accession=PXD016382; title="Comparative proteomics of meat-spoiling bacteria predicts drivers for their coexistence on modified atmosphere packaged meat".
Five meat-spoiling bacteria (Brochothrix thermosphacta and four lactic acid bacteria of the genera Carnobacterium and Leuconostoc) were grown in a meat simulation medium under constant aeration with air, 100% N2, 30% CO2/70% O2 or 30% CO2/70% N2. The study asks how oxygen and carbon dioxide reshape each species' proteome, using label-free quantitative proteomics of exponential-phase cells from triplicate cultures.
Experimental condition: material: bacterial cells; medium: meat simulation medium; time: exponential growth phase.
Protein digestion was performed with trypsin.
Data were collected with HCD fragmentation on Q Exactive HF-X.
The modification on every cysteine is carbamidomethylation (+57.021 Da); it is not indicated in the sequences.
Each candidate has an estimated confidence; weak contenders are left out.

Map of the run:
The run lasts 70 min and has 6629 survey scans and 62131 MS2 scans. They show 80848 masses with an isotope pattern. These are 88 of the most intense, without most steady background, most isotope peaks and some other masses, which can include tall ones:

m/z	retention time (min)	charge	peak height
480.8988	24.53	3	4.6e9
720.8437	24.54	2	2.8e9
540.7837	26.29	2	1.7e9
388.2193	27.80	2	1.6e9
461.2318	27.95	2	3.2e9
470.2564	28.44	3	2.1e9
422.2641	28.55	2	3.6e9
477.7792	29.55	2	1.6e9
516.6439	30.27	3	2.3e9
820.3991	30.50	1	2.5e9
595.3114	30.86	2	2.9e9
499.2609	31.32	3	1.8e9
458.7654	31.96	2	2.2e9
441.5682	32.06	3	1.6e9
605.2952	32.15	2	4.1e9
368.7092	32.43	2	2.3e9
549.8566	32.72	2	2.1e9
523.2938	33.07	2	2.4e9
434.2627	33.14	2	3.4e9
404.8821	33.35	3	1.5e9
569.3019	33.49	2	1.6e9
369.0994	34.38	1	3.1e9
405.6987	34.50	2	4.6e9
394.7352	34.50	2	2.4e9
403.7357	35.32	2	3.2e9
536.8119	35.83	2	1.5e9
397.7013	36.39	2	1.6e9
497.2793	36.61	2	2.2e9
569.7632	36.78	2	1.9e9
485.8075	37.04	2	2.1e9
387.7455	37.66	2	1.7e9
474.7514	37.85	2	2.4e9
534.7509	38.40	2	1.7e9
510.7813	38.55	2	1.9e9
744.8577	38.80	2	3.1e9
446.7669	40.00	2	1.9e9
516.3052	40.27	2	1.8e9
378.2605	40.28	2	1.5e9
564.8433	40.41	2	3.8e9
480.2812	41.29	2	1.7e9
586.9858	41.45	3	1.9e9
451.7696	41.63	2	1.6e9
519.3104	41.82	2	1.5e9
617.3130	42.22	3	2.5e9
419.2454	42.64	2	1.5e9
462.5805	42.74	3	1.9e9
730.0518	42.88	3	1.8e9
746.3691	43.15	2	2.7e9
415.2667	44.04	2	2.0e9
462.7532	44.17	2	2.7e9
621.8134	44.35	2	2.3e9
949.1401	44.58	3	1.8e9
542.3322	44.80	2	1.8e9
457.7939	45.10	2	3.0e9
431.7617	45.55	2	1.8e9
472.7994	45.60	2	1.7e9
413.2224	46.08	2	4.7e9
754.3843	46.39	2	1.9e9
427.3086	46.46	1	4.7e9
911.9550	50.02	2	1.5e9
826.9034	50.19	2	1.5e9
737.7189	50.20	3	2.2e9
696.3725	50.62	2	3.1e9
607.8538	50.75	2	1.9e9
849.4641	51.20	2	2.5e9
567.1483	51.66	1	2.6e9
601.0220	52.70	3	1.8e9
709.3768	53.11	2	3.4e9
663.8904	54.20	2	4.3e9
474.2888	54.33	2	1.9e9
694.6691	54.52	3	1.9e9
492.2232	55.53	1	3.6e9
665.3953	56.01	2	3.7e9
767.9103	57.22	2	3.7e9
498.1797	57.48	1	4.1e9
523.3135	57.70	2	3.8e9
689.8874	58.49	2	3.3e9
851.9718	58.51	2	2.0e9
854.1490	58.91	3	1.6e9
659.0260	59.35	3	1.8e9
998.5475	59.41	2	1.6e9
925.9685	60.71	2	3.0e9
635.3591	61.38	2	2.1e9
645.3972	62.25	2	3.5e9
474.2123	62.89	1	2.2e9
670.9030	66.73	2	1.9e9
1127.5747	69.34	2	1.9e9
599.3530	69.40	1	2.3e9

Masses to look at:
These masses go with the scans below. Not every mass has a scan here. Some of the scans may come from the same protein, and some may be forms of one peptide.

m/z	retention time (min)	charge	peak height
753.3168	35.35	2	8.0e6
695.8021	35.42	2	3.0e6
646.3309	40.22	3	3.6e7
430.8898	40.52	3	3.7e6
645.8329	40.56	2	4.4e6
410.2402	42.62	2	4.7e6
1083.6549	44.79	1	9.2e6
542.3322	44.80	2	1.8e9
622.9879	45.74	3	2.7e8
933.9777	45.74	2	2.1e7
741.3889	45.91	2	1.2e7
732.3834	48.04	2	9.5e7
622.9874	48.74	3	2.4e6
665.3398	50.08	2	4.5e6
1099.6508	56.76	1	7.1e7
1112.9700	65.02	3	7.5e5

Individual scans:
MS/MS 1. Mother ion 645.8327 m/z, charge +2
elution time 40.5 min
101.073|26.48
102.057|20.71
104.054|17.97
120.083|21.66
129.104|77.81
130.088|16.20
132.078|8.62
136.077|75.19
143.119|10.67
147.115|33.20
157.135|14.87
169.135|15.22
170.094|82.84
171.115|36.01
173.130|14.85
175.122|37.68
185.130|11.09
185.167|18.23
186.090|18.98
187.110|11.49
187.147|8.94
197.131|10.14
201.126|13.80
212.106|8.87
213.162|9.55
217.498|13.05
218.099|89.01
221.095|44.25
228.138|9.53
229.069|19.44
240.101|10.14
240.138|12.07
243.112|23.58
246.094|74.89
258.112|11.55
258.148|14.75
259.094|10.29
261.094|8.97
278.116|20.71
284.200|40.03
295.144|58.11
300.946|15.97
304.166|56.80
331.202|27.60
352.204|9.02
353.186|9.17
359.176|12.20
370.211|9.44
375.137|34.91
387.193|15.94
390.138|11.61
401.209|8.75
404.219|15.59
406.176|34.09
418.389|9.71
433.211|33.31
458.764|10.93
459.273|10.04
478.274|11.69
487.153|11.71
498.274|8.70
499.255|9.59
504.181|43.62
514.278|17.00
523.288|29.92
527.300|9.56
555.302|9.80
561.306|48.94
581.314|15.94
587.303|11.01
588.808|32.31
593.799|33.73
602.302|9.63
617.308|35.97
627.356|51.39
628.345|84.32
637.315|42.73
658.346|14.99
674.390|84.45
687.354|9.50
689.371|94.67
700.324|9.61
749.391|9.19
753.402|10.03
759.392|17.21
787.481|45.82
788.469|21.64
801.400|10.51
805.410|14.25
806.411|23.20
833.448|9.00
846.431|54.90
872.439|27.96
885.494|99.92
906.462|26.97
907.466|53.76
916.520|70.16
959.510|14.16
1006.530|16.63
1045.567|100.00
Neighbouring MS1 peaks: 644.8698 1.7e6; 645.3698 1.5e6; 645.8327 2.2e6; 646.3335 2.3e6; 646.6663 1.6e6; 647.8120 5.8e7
Fragment matches: y1 +R at 175.122, y2 +E at 304.166, y3 +E at 433.211, y4 +K at 561.306, y5 +L at 674.390, y6 +I at 787.481, y7 +E at 916.520, y7(2+) at 458.764, y8 +E at 1045.567, y8(2+) at 523.288, y9(2+) +M at 588.808, b2 +NM at 246.094, b3 +E at 375.137, b4 +E at 504.181, y8-H2O(2+) at 514.278, b2-NH3 at 229.069, b4-NH3 at 487.153, a2 at 218.099, precursor-NH3(2+) at 637.315, int KEE at 387.193, int MEE at 390.138, immonium E at 102.057, immonium M at 104.054
Peptide call: NMEEILKEER
Confidence: confident, 99%
Could also be: n/a
From: DUF1433 domain-containing protein (RAK27_13810, A0AAW9KC59)

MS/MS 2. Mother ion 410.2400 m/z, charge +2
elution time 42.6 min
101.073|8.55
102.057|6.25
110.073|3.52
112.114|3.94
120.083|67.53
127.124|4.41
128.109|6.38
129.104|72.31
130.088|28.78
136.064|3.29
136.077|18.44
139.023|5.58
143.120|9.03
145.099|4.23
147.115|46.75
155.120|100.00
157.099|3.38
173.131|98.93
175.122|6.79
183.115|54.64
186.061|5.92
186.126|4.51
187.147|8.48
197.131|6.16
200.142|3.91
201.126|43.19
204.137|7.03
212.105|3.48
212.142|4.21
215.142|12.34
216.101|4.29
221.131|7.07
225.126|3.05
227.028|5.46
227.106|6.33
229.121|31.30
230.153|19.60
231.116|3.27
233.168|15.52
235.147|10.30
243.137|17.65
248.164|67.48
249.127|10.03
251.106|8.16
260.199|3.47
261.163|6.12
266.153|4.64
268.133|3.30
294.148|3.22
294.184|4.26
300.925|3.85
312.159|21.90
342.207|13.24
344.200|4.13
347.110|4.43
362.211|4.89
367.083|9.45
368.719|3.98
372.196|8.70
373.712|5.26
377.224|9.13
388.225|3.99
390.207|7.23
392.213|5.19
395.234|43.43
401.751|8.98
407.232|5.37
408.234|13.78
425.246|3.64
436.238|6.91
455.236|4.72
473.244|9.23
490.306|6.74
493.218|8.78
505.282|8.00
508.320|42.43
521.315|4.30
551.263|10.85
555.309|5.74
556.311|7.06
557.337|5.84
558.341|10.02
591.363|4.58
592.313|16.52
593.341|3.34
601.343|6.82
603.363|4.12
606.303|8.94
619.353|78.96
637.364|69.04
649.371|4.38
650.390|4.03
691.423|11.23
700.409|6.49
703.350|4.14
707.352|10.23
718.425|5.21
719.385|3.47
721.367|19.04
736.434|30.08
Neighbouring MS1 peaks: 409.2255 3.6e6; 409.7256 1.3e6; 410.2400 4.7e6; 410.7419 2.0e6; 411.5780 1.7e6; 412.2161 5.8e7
Fragment matches: -
Peptide call: no peptide assigned

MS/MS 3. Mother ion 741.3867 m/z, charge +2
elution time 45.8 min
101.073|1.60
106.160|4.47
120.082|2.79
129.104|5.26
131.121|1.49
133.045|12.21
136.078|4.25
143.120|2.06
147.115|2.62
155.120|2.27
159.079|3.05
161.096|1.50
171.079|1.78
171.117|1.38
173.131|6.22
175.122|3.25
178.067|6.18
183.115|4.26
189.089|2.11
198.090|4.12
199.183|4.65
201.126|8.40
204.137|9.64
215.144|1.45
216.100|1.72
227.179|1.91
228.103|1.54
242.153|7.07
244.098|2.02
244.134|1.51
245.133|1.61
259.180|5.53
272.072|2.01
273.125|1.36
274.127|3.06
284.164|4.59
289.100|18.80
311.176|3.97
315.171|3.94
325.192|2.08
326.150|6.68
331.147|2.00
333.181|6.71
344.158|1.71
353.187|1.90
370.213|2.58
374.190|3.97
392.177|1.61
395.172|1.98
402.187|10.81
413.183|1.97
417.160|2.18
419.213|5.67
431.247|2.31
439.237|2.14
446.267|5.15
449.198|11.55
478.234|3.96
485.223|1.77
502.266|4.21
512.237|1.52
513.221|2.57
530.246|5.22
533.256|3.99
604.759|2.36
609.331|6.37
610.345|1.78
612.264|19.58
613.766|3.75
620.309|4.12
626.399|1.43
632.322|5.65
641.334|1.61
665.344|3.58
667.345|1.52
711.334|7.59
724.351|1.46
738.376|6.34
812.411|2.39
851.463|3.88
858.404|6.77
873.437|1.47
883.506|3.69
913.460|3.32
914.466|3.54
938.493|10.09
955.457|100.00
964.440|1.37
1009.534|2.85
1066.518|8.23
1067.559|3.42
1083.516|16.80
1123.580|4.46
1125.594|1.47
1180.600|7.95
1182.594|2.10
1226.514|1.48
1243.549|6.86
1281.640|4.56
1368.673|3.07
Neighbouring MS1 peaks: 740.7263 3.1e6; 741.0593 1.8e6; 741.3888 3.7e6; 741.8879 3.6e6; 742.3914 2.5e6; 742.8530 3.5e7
Fragment matches: y1 +K at 147.115, y2 +G at 204.137, y3 +E at 333.181, y4 +L at 446.267, y5 +Y at 609.331, y6 +E at 738.376, y7 +L at 851.463, y8 +S at 938.493, y9 +A at 1009.534, y11 +GG at 1123.580, y12 +G at 1180.600, y13 +T at 1281.640, y13(2+) at 641.334, y14 +S at 1368.673, b2 +IS at 201.126, b10 at 873.437, y1-H2O at 129.104, y3-H2O at 315.171, y13-H2O(2+) at 632.322, b2-H2O at 183.115, b3-H2O at 284.164, a2 at 173.131, int TGG-H2O at 198.090, int TGG at 216.100, int TGGG at 273.125, immonium Y at 136.078
Peptide call: ISTGGGASLEYLEGK
Confidence: confident, 99%
Could also be: n/a
From: Phosphoglycerate kinase (pgk, A0AAW9JT32)

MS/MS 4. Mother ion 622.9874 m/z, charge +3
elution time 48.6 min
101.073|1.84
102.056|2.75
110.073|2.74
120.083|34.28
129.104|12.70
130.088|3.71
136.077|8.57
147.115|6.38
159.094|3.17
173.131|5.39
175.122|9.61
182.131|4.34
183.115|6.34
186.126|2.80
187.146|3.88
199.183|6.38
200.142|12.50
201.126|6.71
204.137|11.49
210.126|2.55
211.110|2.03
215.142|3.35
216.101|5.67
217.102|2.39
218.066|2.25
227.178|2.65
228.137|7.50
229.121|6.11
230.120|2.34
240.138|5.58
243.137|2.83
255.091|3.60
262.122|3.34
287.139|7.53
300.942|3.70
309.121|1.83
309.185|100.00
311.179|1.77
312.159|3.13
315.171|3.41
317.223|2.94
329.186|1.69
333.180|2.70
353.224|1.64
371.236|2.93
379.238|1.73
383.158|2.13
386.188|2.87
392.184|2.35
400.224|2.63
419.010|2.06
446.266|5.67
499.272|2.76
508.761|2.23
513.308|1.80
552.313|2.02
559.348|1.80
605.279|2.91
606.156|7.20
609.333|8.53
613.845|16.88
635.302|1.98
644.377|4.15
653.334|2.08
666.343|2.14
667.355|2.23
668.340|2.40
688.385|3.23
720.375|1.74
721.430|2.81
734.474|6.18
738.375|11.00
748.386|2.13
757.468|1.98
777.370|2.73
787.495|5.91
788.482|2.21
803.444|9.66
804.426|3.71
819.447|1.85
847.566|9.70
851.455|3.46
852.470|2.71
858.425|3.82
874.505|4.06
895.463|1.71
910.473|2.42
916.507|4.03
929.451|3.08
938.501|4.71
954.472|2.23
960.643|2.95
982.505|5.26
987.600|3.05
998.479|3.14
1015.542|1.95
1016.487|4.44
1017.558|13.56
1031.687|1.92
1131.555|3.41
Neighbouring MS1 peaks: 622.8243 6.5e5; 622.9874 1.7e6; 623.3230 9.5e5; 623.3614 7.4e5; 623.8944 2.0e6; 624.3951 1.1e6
Against scan 3, the neutral mass is about 385.18 Da heavier. Recurring here: scan 3's y1, y2, y3, y4, y5, y6, y7 and y8.
Fragment matches: y1 +K at 147.115, y2 +G at 204.137, y3 +E at 333.180, y4 +L at 446.266, y5 +Y at 609.333, y6 +E at 738.375, y7 +L at 851.455, y8 +S at 938.501, b3 +FTH at 386.188, b4 +I at 499.272, b9 at 858.425, b10 +A at 929.451, b11 +S at 1016.487, y1-H2O at 129.104, y1-NH3 at 130.088, y2-H2O at 186.126, y3-H2O at 315.171, y6-H2O at 720.375, b11-H2O at 998.479, int GASL at 329.186, immonium E at 102.056, immonium H at 110.073, immonium F at 120.083, immonium Y at 136.077
Peptide call: FTHISTGGGASLEYLEGK
Confidence: confident, 99%
Could also be: n/a
From: Phosphoglycerate kinase (pgk, A0AAW9JT32)
Looks chimeric with: TNAILLPHVIR, charge 2, m/z 623.89; its peaks: y1 at 175.122, b2 at 216.101, b3 at 287.139, b4 at 400.224, b5 at 513.308, y6 at 734.474, y7 at 847.566, y8 at 960.643, y9 at 1031.687

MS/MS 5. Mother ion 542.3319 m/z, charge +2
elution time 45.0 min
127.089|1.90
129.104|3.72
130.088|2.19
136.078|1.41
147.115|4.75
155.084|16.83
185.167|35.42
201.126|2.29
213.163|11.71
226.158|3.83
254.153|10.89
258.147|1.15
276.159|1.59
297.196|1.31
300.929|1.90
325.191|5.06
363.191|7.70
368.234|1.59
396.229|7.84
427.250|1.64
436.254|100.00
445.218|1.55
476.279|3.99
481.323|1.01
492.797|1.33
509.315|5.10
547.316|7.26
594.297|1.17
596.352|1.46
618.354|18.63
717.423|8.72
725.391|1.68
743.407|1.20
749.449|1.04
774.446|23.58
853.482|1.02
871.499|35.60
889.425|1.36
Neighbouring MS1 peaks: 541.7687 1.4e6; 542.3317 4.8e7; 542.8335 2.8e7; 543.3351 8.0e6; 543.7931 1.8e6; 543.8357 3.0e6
Fragment matches: y1 +K at 147.115, y2 +E at 276.159, y3 +S at 363.191, y4 +I at 476.279, y5 +A at 547.316, y6 +A at 618.354, y7 +V at 717.423, y8 +G at 774.446, y9 +P at 871.499, y9(2+) at 436.254, y10(2+) +L at 492.797, b2 +VL at 213.163, y1-H2O at 129.104, y1-NH3 at 130.088, y2-H2O at 258.147, y9-H2O at 853.482, y9-H2O(2+) at 427.250, a2 at 185.167, int PG-CO at 127.089, int PG at 155.084, int IS at 201.126, int PGV at 254.153, int PGVA at 325.191, int PGVAA at 396.229, int PGVAAI at 509.315
Peptide call: VLPGVAAISEK
Confidence: confident, 99%
Could also be: n/a
From: Phosphoglycerate kinase (pgk, A0AAW9JT32)

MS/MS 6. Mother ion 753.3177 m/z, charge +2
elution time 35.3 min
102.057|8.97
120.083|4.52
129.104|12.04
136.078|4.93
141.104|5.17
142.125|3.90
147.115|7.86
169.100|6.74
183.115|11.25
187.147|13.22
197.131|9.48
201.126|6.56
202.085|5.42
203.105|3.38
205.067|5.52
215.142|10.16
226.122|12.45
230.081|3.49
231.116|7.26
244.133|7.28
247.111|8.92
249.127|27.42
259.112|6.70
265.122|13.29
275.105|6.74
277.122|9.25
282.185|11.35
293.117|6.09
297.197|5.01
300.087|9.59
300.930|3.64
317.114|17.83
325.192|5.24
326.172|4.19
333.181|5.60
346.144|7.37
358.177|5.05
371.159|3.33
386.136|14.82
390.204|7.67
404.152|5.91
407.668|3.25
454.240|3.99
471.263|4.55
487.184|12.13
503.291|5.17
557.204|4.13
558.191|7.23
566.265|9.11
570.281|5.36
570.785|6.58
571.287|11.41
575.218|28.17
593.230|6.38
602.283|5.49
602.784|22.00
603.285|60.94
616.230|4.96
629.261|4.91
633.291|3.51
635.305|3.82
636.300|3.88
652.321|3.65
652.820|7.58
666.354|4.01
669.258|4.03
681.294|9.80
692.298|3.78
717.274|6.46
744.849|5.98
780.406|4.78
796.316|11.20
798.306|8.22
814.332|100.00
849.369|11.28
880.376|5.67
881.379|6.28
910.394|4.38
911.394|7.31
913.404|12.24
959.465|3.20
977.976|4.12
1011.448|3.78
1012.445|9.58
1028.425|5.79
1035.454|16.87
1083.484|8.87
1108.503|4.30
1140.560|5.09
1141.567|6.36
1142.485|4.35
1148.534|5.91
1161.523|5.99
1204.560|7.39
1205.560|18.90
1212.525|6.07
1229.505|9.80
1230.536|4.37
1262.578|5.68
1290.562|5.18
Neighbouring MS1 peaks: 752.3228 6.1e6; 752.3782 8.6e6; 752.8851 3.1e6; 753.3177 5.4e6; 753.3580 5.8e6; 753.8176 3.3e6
Fragment matches: y3 +HDD at 386.136, y4 +T at 487.184, y5 +E at 616.230, y6 +T at 717.274, y7 +P at 814.332, y7(2+) at 407.668, y8 +V at 913.404, y9 +D at 1028.425, y10 +N at 1142.485, y11 +S at 1229.505, b2 +EF at 277.122, b5 +SND at 593.230, b6 +V at 692.298, y7-H2O at 796.316, b2-H2O at 259.112, b3-H2O at 346.144, b5-H2O at 575.218, a1 at 102.057, a2 at 249.127, int SND at 317.114, int PTETH at 566.265, int PTETHD at 681.294, immonium F at 120.083
Peptide call: EFSNDVPTETHDD
Confidence: confident, 99%
Could also be: n/a
From: Phosphoglycerate kinase (pgk, A0AAW9JT32)

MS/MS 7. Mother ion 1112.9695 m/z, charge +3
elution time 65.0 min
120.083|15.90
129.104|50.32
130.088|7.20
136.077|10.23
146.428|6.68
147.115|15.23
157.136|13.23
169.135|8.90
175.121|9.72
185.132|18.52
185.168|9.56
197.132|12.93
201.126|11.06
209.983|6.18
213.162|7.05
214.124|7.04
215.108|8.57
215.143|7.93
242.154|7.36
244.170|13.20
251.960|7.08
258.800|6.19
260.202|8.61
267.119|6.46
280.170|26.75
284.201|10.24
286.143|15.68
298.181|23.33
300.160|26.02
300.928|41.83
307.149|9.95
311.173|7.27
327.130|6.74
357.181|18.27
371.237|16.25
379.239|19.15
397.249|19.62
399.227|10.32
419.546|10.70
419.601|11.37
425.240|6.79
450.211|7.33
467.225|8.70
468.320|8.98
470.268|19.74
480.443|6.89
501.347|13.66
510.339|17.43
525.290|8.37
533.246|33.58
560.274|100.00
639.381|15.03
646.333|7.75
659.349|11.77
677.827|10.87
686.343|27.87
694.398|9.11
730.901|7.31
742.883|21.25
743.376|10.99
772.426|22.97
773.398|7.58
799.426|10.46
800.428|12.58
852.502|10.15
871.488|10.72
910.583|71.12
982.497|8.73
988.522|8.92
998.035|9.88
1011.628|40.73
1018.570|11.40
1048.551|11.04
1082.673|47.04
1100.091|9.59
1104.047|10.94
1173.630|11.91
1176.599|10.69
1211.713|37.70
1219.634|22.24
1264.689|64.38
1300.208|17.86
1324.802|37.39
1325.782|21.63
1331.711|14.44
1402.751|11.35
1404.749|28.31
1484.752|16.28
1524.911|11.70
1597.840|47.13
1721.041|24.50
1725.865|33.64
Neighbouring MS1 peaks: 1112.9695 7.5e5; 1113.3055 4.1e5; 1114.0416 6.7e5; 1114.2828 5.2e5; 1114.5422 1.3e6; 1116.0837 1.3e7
Fragment matches: -
Peptide call: unidentified

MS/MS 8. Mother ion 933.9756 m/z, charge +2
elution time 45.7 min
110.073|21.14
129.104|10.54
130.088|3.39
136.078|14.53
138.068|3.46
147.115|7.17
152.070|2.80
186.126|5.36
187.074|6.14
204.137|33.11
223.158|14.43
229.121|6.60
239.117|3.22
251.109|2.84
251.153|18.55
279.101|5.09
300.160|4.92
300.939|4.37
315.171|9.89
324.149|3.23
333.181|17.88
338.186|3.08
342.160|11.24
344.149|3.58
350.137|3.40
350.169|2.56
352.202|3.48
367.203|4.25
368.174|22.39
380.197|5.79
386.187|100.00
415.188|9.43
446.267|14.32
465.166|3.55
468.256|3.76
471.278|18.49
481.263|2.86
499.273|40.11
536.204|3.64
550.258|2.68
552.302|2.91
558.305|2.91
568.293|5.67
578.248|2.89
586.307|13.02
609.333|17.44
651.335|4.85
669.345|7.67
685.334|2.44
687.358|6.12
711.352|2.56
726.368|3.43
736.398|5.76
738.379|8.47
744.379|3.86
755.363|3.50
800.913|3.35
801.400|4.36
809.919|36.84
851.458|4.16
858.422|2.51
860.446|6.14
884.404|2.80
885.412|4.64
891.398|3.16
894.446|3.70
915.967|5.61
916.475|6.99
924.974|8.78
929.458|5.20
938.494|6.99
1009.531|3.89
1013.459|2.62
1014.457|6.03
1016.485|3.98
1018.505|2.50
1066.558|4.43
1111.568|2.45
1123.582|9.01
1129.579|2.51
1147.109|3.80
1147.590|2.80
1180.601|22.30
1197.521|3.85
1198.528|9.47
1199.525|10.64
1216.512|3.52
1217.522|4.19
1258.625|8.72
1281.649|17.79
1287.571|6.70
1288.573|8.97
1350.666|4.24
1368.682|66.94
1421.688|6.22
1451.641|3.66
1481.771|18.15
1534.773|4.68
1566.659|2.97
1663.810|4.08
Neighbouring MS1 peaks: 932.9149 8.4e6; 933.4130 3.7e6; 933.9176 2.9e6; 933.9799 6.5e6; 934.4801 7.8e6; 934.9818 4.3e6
Same neutral mass as scan 4, at another charge, but 3 min earlier. The peaks in common include scan 4's y1, y2, y3, y4, y5, y6, y7 and y8.
Fragment matches: y1 +K at 147.115, y2 +G at 204.137, y3 +E at 333.181, y4 +L at 446.267, y5 +Y at 609.333, y6 +E at 738.379, y7 +L at 851.458, y8 +S at 938.494, y9 +A at 1009.531, y10 +G at 1066.558, y11 +G at 1123.582, y12 +G at 1180.601, y13 +T at 1281.649, y14 +S at 1368.682, y15 +I at 1481.771, y16(2+) +H at 809.919, y17(2+) +T at 860.446, b3 +FTH at 386.187, b4 +I at 499.273, b5 +S at 586.307, b6 +T at 687.358, b7 +G at 744.379, b8 +G at 801.400, b9 +G at 858.422, b10 +A at 929.458, b11 +S at 1016.485, b12 +L at 1129.579, b13 +E at 1258.625, b14 +Y at 1421.688, b14(2+) at 711.352, b15 +L at 1534.773, b16 +E at 1663.810, y1-H2O at 129.104, y1-NH3 at 130.088, y2-H2O at 186.126, y3-H2O at 315.171, y14-H2O at 1350.666, y16-H2O(2+) at 800.913, b3-H2O at 368.174, b4-H2O at 481.263, b5-H2O at 568.293, b6-H2O at 669.345, b7-H2O at 726.368, b12-H2O at 1111.568, a4 at 471.278, precursor-H2O(2+) at 924.974, int EG at 187.074, int HI-CO at 223.158, int TH at 239.117, int HI at 251.153, int LEG at 300.160, int HIS at 338.186, int THI at 352.202, immonium H at 110.073, immonium Y at 136.078
Peptide call: FTHISTGGGASLEYLEGK
Confidence: confident, 99%
Could also be: n/a
From: Phosphoglycerate kinase (pgk, A0AAW9JT32)

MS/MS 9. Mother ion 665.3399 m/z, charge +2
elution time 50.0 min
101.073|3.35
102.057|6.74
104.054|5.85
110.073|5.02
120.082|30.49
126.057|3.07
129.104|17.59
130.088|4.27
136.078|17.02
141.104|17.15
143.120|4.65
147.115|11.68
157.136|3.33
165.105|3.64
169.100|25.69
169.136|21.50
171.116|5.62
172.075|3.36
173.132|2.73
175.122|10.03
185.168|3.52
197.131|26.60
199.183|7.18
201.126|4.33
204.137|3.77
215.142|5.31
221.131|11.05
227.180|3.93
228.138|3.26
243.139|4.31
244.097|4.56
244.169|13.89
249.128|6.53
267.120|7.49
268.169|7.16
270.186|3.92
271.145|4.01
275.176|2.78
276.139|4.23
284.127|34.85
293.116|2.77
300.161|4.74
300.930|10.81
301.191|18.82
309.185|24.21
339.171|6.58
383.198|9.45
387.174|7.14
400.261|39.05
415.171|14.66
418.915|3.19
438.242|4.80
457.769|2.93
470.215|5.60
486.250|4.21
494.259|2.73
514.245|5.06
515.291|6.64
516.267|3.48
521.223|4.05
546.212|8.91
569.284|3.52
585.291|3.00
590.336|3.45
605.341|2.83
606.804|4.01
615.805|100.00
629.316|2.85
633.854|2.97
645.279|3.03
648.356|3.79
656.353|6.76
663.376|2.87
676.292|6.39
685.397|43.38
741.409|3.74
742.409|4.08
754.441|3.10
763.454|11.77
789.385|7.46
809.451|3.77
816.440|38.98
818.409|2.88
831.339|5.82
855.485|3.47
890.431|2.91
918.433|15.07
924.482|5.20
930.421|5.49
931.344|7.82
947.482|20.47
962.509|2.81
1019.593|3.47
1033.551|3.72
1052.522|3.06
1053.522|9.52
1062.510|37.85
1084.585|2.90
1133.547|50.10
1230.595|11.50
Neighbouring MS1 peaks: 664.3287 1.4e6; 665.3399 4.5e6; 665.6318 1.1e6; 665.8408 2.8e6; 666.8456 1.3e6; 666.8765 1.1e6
Fragment matches: y1 +K at 147.115, y2 +P at 244.169, y3 +G at 301.191, y4 +V at 400.261, y5 +D at 515.291, y7 +GL at 685.397, y8 +M at 816.440, y9 +M at 947.482, y10 +D at 1062.510, y11 +A at 1133.547, y12 +P at 1230.595, y12(2+) at 615.805, b2 +VP at 197.131, b3 +A at 268.169, b4 +D at 383.198, b5 +M at 514.245, b6 +M at 645.279, b9 +GLD at 930.421, y1-H2O at 129.104, y1-NH3 at 130.088, y12-H2O(2+) at 606.804, a2 at 169.136, int PA-CO at 141.104, int GL-CO at 143.120, int PA at 169.100, int GL at 171.116, int PAD at 284.127, int PADM at 415.171, int PADMM at 546.212, immonium M at 104.054
Peptide call: VPADMMGLDVGPK
Confidence: confident, 99%
Could also be: n/a
From: Phosphoglycerate kinase (pgk, A0AAW9JT32)

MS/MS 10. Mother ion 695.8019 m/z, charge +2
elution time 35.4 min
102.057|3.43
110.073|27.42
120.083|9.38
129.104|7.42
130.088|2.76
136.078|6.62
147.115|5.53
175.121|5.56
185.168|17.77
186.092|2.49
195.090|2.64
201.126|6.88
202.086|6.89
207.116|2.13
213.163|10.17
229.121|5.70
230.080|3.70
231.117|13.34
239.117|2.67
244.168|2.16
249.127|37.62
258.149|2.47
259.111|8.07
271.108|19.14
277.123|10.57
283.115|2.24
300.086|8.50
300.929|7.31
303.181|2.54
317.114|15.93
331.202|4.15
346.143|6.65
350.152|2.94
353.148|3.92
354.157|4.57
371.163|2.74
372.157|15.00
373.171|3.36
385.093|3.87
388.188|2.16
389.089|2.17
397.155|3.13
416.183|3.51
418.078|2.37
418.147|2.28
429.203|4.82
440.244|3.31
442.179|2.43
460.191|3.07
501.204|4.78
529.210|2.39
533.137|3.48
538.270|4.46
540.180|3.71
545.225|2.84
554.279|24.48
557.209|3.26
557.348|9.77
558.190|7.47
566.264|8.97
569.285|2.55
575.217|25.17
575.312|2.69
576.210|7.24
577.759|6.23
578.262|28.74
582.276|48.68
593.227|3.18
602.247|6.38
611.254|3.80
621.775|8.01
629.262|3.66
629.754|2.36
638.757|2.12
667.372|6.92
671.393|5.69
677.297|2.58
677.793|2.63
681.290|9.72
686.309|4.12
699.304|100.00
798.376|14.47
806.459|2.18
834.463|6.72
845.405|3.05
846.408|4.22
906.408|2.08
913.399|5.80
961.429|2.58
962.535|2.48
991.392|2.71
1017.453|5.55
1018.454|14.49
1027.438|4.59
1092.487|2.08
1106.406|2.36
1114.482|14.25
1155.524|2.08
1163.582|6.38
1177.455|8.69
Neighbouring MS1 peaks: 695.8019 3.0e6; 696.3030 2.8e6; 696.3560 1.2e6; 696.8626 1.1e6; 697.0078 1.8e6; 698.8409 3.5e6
Compared with scan 6, this peptide measures about 115.03 Da lighter. The peaks in common include that scan's b2 and b5. Shifted by that mass: that scan's y3 to 271.108 (y2 here), y4 to 372.157 (y3 here), y5 to 501.204 (y4 here), y6 to 602.247 (y5 here), y7 to 699.304 (y6 here).
Fragment matches: y2 +HD at 271.108, y3 +T at 372.157, y4 +E at 501.204, y5 +T at 602.247, y6 +P at 699.304, y6(2+) at 350.152, y7 +V at 798.376, y8 +D at 913.399, y9 +N at 1027.438, y10 +S at 1114.482, b2 +EF at 277.123, b5 +SND at 593.227, y6-H2O at 681.290, b2-H2O at 259.111, b3-H2O at 346.143, b4-H2O at 460.191, b5-H2O at 575.217, b5-NH3 at 576.210, a1 at 102.057, a2 at 249.127, int SN at 202.086, int ND at 230.080, int TH at 239.117, int SND at 317.114, int SNDV at 416.183, int PTET at 429.203, int PTETH at 566.264, immonium H at 110.073, immonium F at 120.083
Peptide call: EFSNDVPTETHD
Confidence: confident, 99%
Could also be: n/a
From: Phosphoglycerate kinase (pgk, A0AAW9JT32)

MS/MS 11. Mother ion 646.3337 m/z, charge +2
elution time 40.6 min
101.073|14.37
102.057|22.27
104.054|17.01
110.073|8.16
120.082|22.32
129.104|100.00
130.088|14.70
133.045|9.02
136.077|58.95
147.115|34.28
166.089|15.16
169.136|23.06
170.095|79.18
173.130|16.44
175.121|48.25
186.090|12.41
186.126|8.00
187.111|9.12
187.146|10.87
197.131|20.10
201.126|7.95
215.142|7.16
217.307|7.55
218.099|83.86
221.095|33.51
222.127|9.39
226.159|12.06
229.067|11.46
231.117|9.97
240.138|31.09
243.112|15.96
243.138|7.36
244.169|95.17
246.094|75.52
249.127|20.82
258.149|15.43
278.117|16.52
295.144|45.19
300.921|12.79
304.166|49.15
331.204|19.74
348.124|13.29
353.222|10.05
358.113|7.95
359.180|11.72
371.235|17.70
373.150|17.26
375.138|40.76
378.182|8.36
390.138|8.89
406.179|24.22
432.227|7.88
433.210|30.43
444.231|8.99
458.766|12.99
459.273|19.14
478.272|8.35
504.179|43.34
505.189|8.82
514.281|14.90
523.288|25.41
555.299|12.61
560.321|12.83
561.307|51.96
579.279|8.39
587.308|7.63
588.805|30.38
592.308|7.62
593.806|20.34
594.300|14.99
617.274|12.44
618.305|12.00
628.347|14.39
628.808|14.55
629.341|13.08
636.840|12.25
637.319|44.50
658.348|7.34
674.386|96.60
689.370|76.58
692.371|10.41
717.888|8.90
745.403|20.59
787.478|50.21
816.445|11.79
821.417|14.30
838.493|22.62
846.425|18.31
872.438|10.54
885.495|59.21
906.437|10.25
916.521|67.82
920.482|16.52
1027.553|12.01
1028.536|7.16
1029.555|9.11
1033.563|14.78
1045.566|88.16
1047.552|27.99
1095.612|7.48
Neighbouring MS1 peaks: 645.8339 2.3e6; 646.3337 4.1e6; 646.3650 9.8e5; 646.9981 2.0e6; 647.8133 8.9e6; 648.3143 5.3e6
Fragment matches: y1 +R at 175.121, y2 +E at 304.166, y3 +E at 433.210, y4 +K at 561.307, y5 +L at 674.386, y6 +I at 787.478, y7 +E at 916.521, y7(2+) at 458.766, y8 +E at 1045.566, y8(2+) at 523.288, y9(2+) +M at 588.805, b2 +NM at 246.094, b3 +E at 375.138, b4 +E at 504.179, b5 +I at 617.274, y8-H2O at 1027.553, y8-NH3 at 1028.536, y8-H2O(2+) at 514.281, b2-NH3 at 229.067, b3-NH3 at 358.113, a2 at 218.099, precursor-NH3(2+) at 637.319, int LKE-H2O at 353.222, int LKE at 371.235, int MEE at 390.138, immonium E at 102.057, immonium M at 104.054
Peptide call: NMEEILKEER at M+1
Confidence: confident, 99%
Could also be: n/a
From: DUF1433 domain-containing protein (RAK27_13810, A0AAW9KC59)

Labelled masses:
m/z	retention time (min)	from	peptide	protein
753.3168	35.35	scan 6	EFSNDVPTETHDD	pgk
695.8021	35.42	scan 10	EFSNDVPTETHD	pgk
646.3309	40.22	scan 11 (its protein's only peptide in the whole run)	NMEEILKEER at M+1	DUF1433 domain-containing protein (A0AAW9KC59) (rests on one peptide)
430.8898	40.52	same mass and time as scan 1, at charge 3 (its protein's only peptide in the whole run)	NMEEILKEER	DUF1433 domain-containing protein (A0AAW9KC59) (rests on one peptide)
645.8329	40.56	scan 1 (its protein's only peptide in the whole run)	NMEEILKEER	DUF1433 domain-containing protein (A0AAW9KC59) (rests on one peptide)
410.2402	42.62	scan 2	unknown	-
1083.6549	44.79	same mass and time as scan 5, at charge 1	VLPGVAAISEK	pgk
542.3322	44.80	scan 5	VLPGVAAISEK	pgk
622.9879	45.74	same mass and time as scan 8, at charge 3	FTHISTGGGASLEYLEGK	pgk
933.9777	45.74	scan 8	FTHISTGGGASLEYLEGK	pgk
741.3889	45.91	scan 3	ISTGGGASLEYLEGK	pgk
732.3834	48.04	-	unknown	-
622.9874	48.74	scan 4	FTHISTGGGASLEYLEGK	pgk
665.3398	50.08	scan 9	VPADMMGLDVGPK	pgk
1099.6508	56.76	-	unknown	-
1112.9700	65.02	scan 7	unknown	-

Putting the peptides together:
- Scans 3, 4, 5, 6, 8, 9 and 10: 6 peptides of Phosphoglycerate kinase (pgk, A0AAW9JT32). These scans cover residues 273-298 and 366-394 of its 394 residues.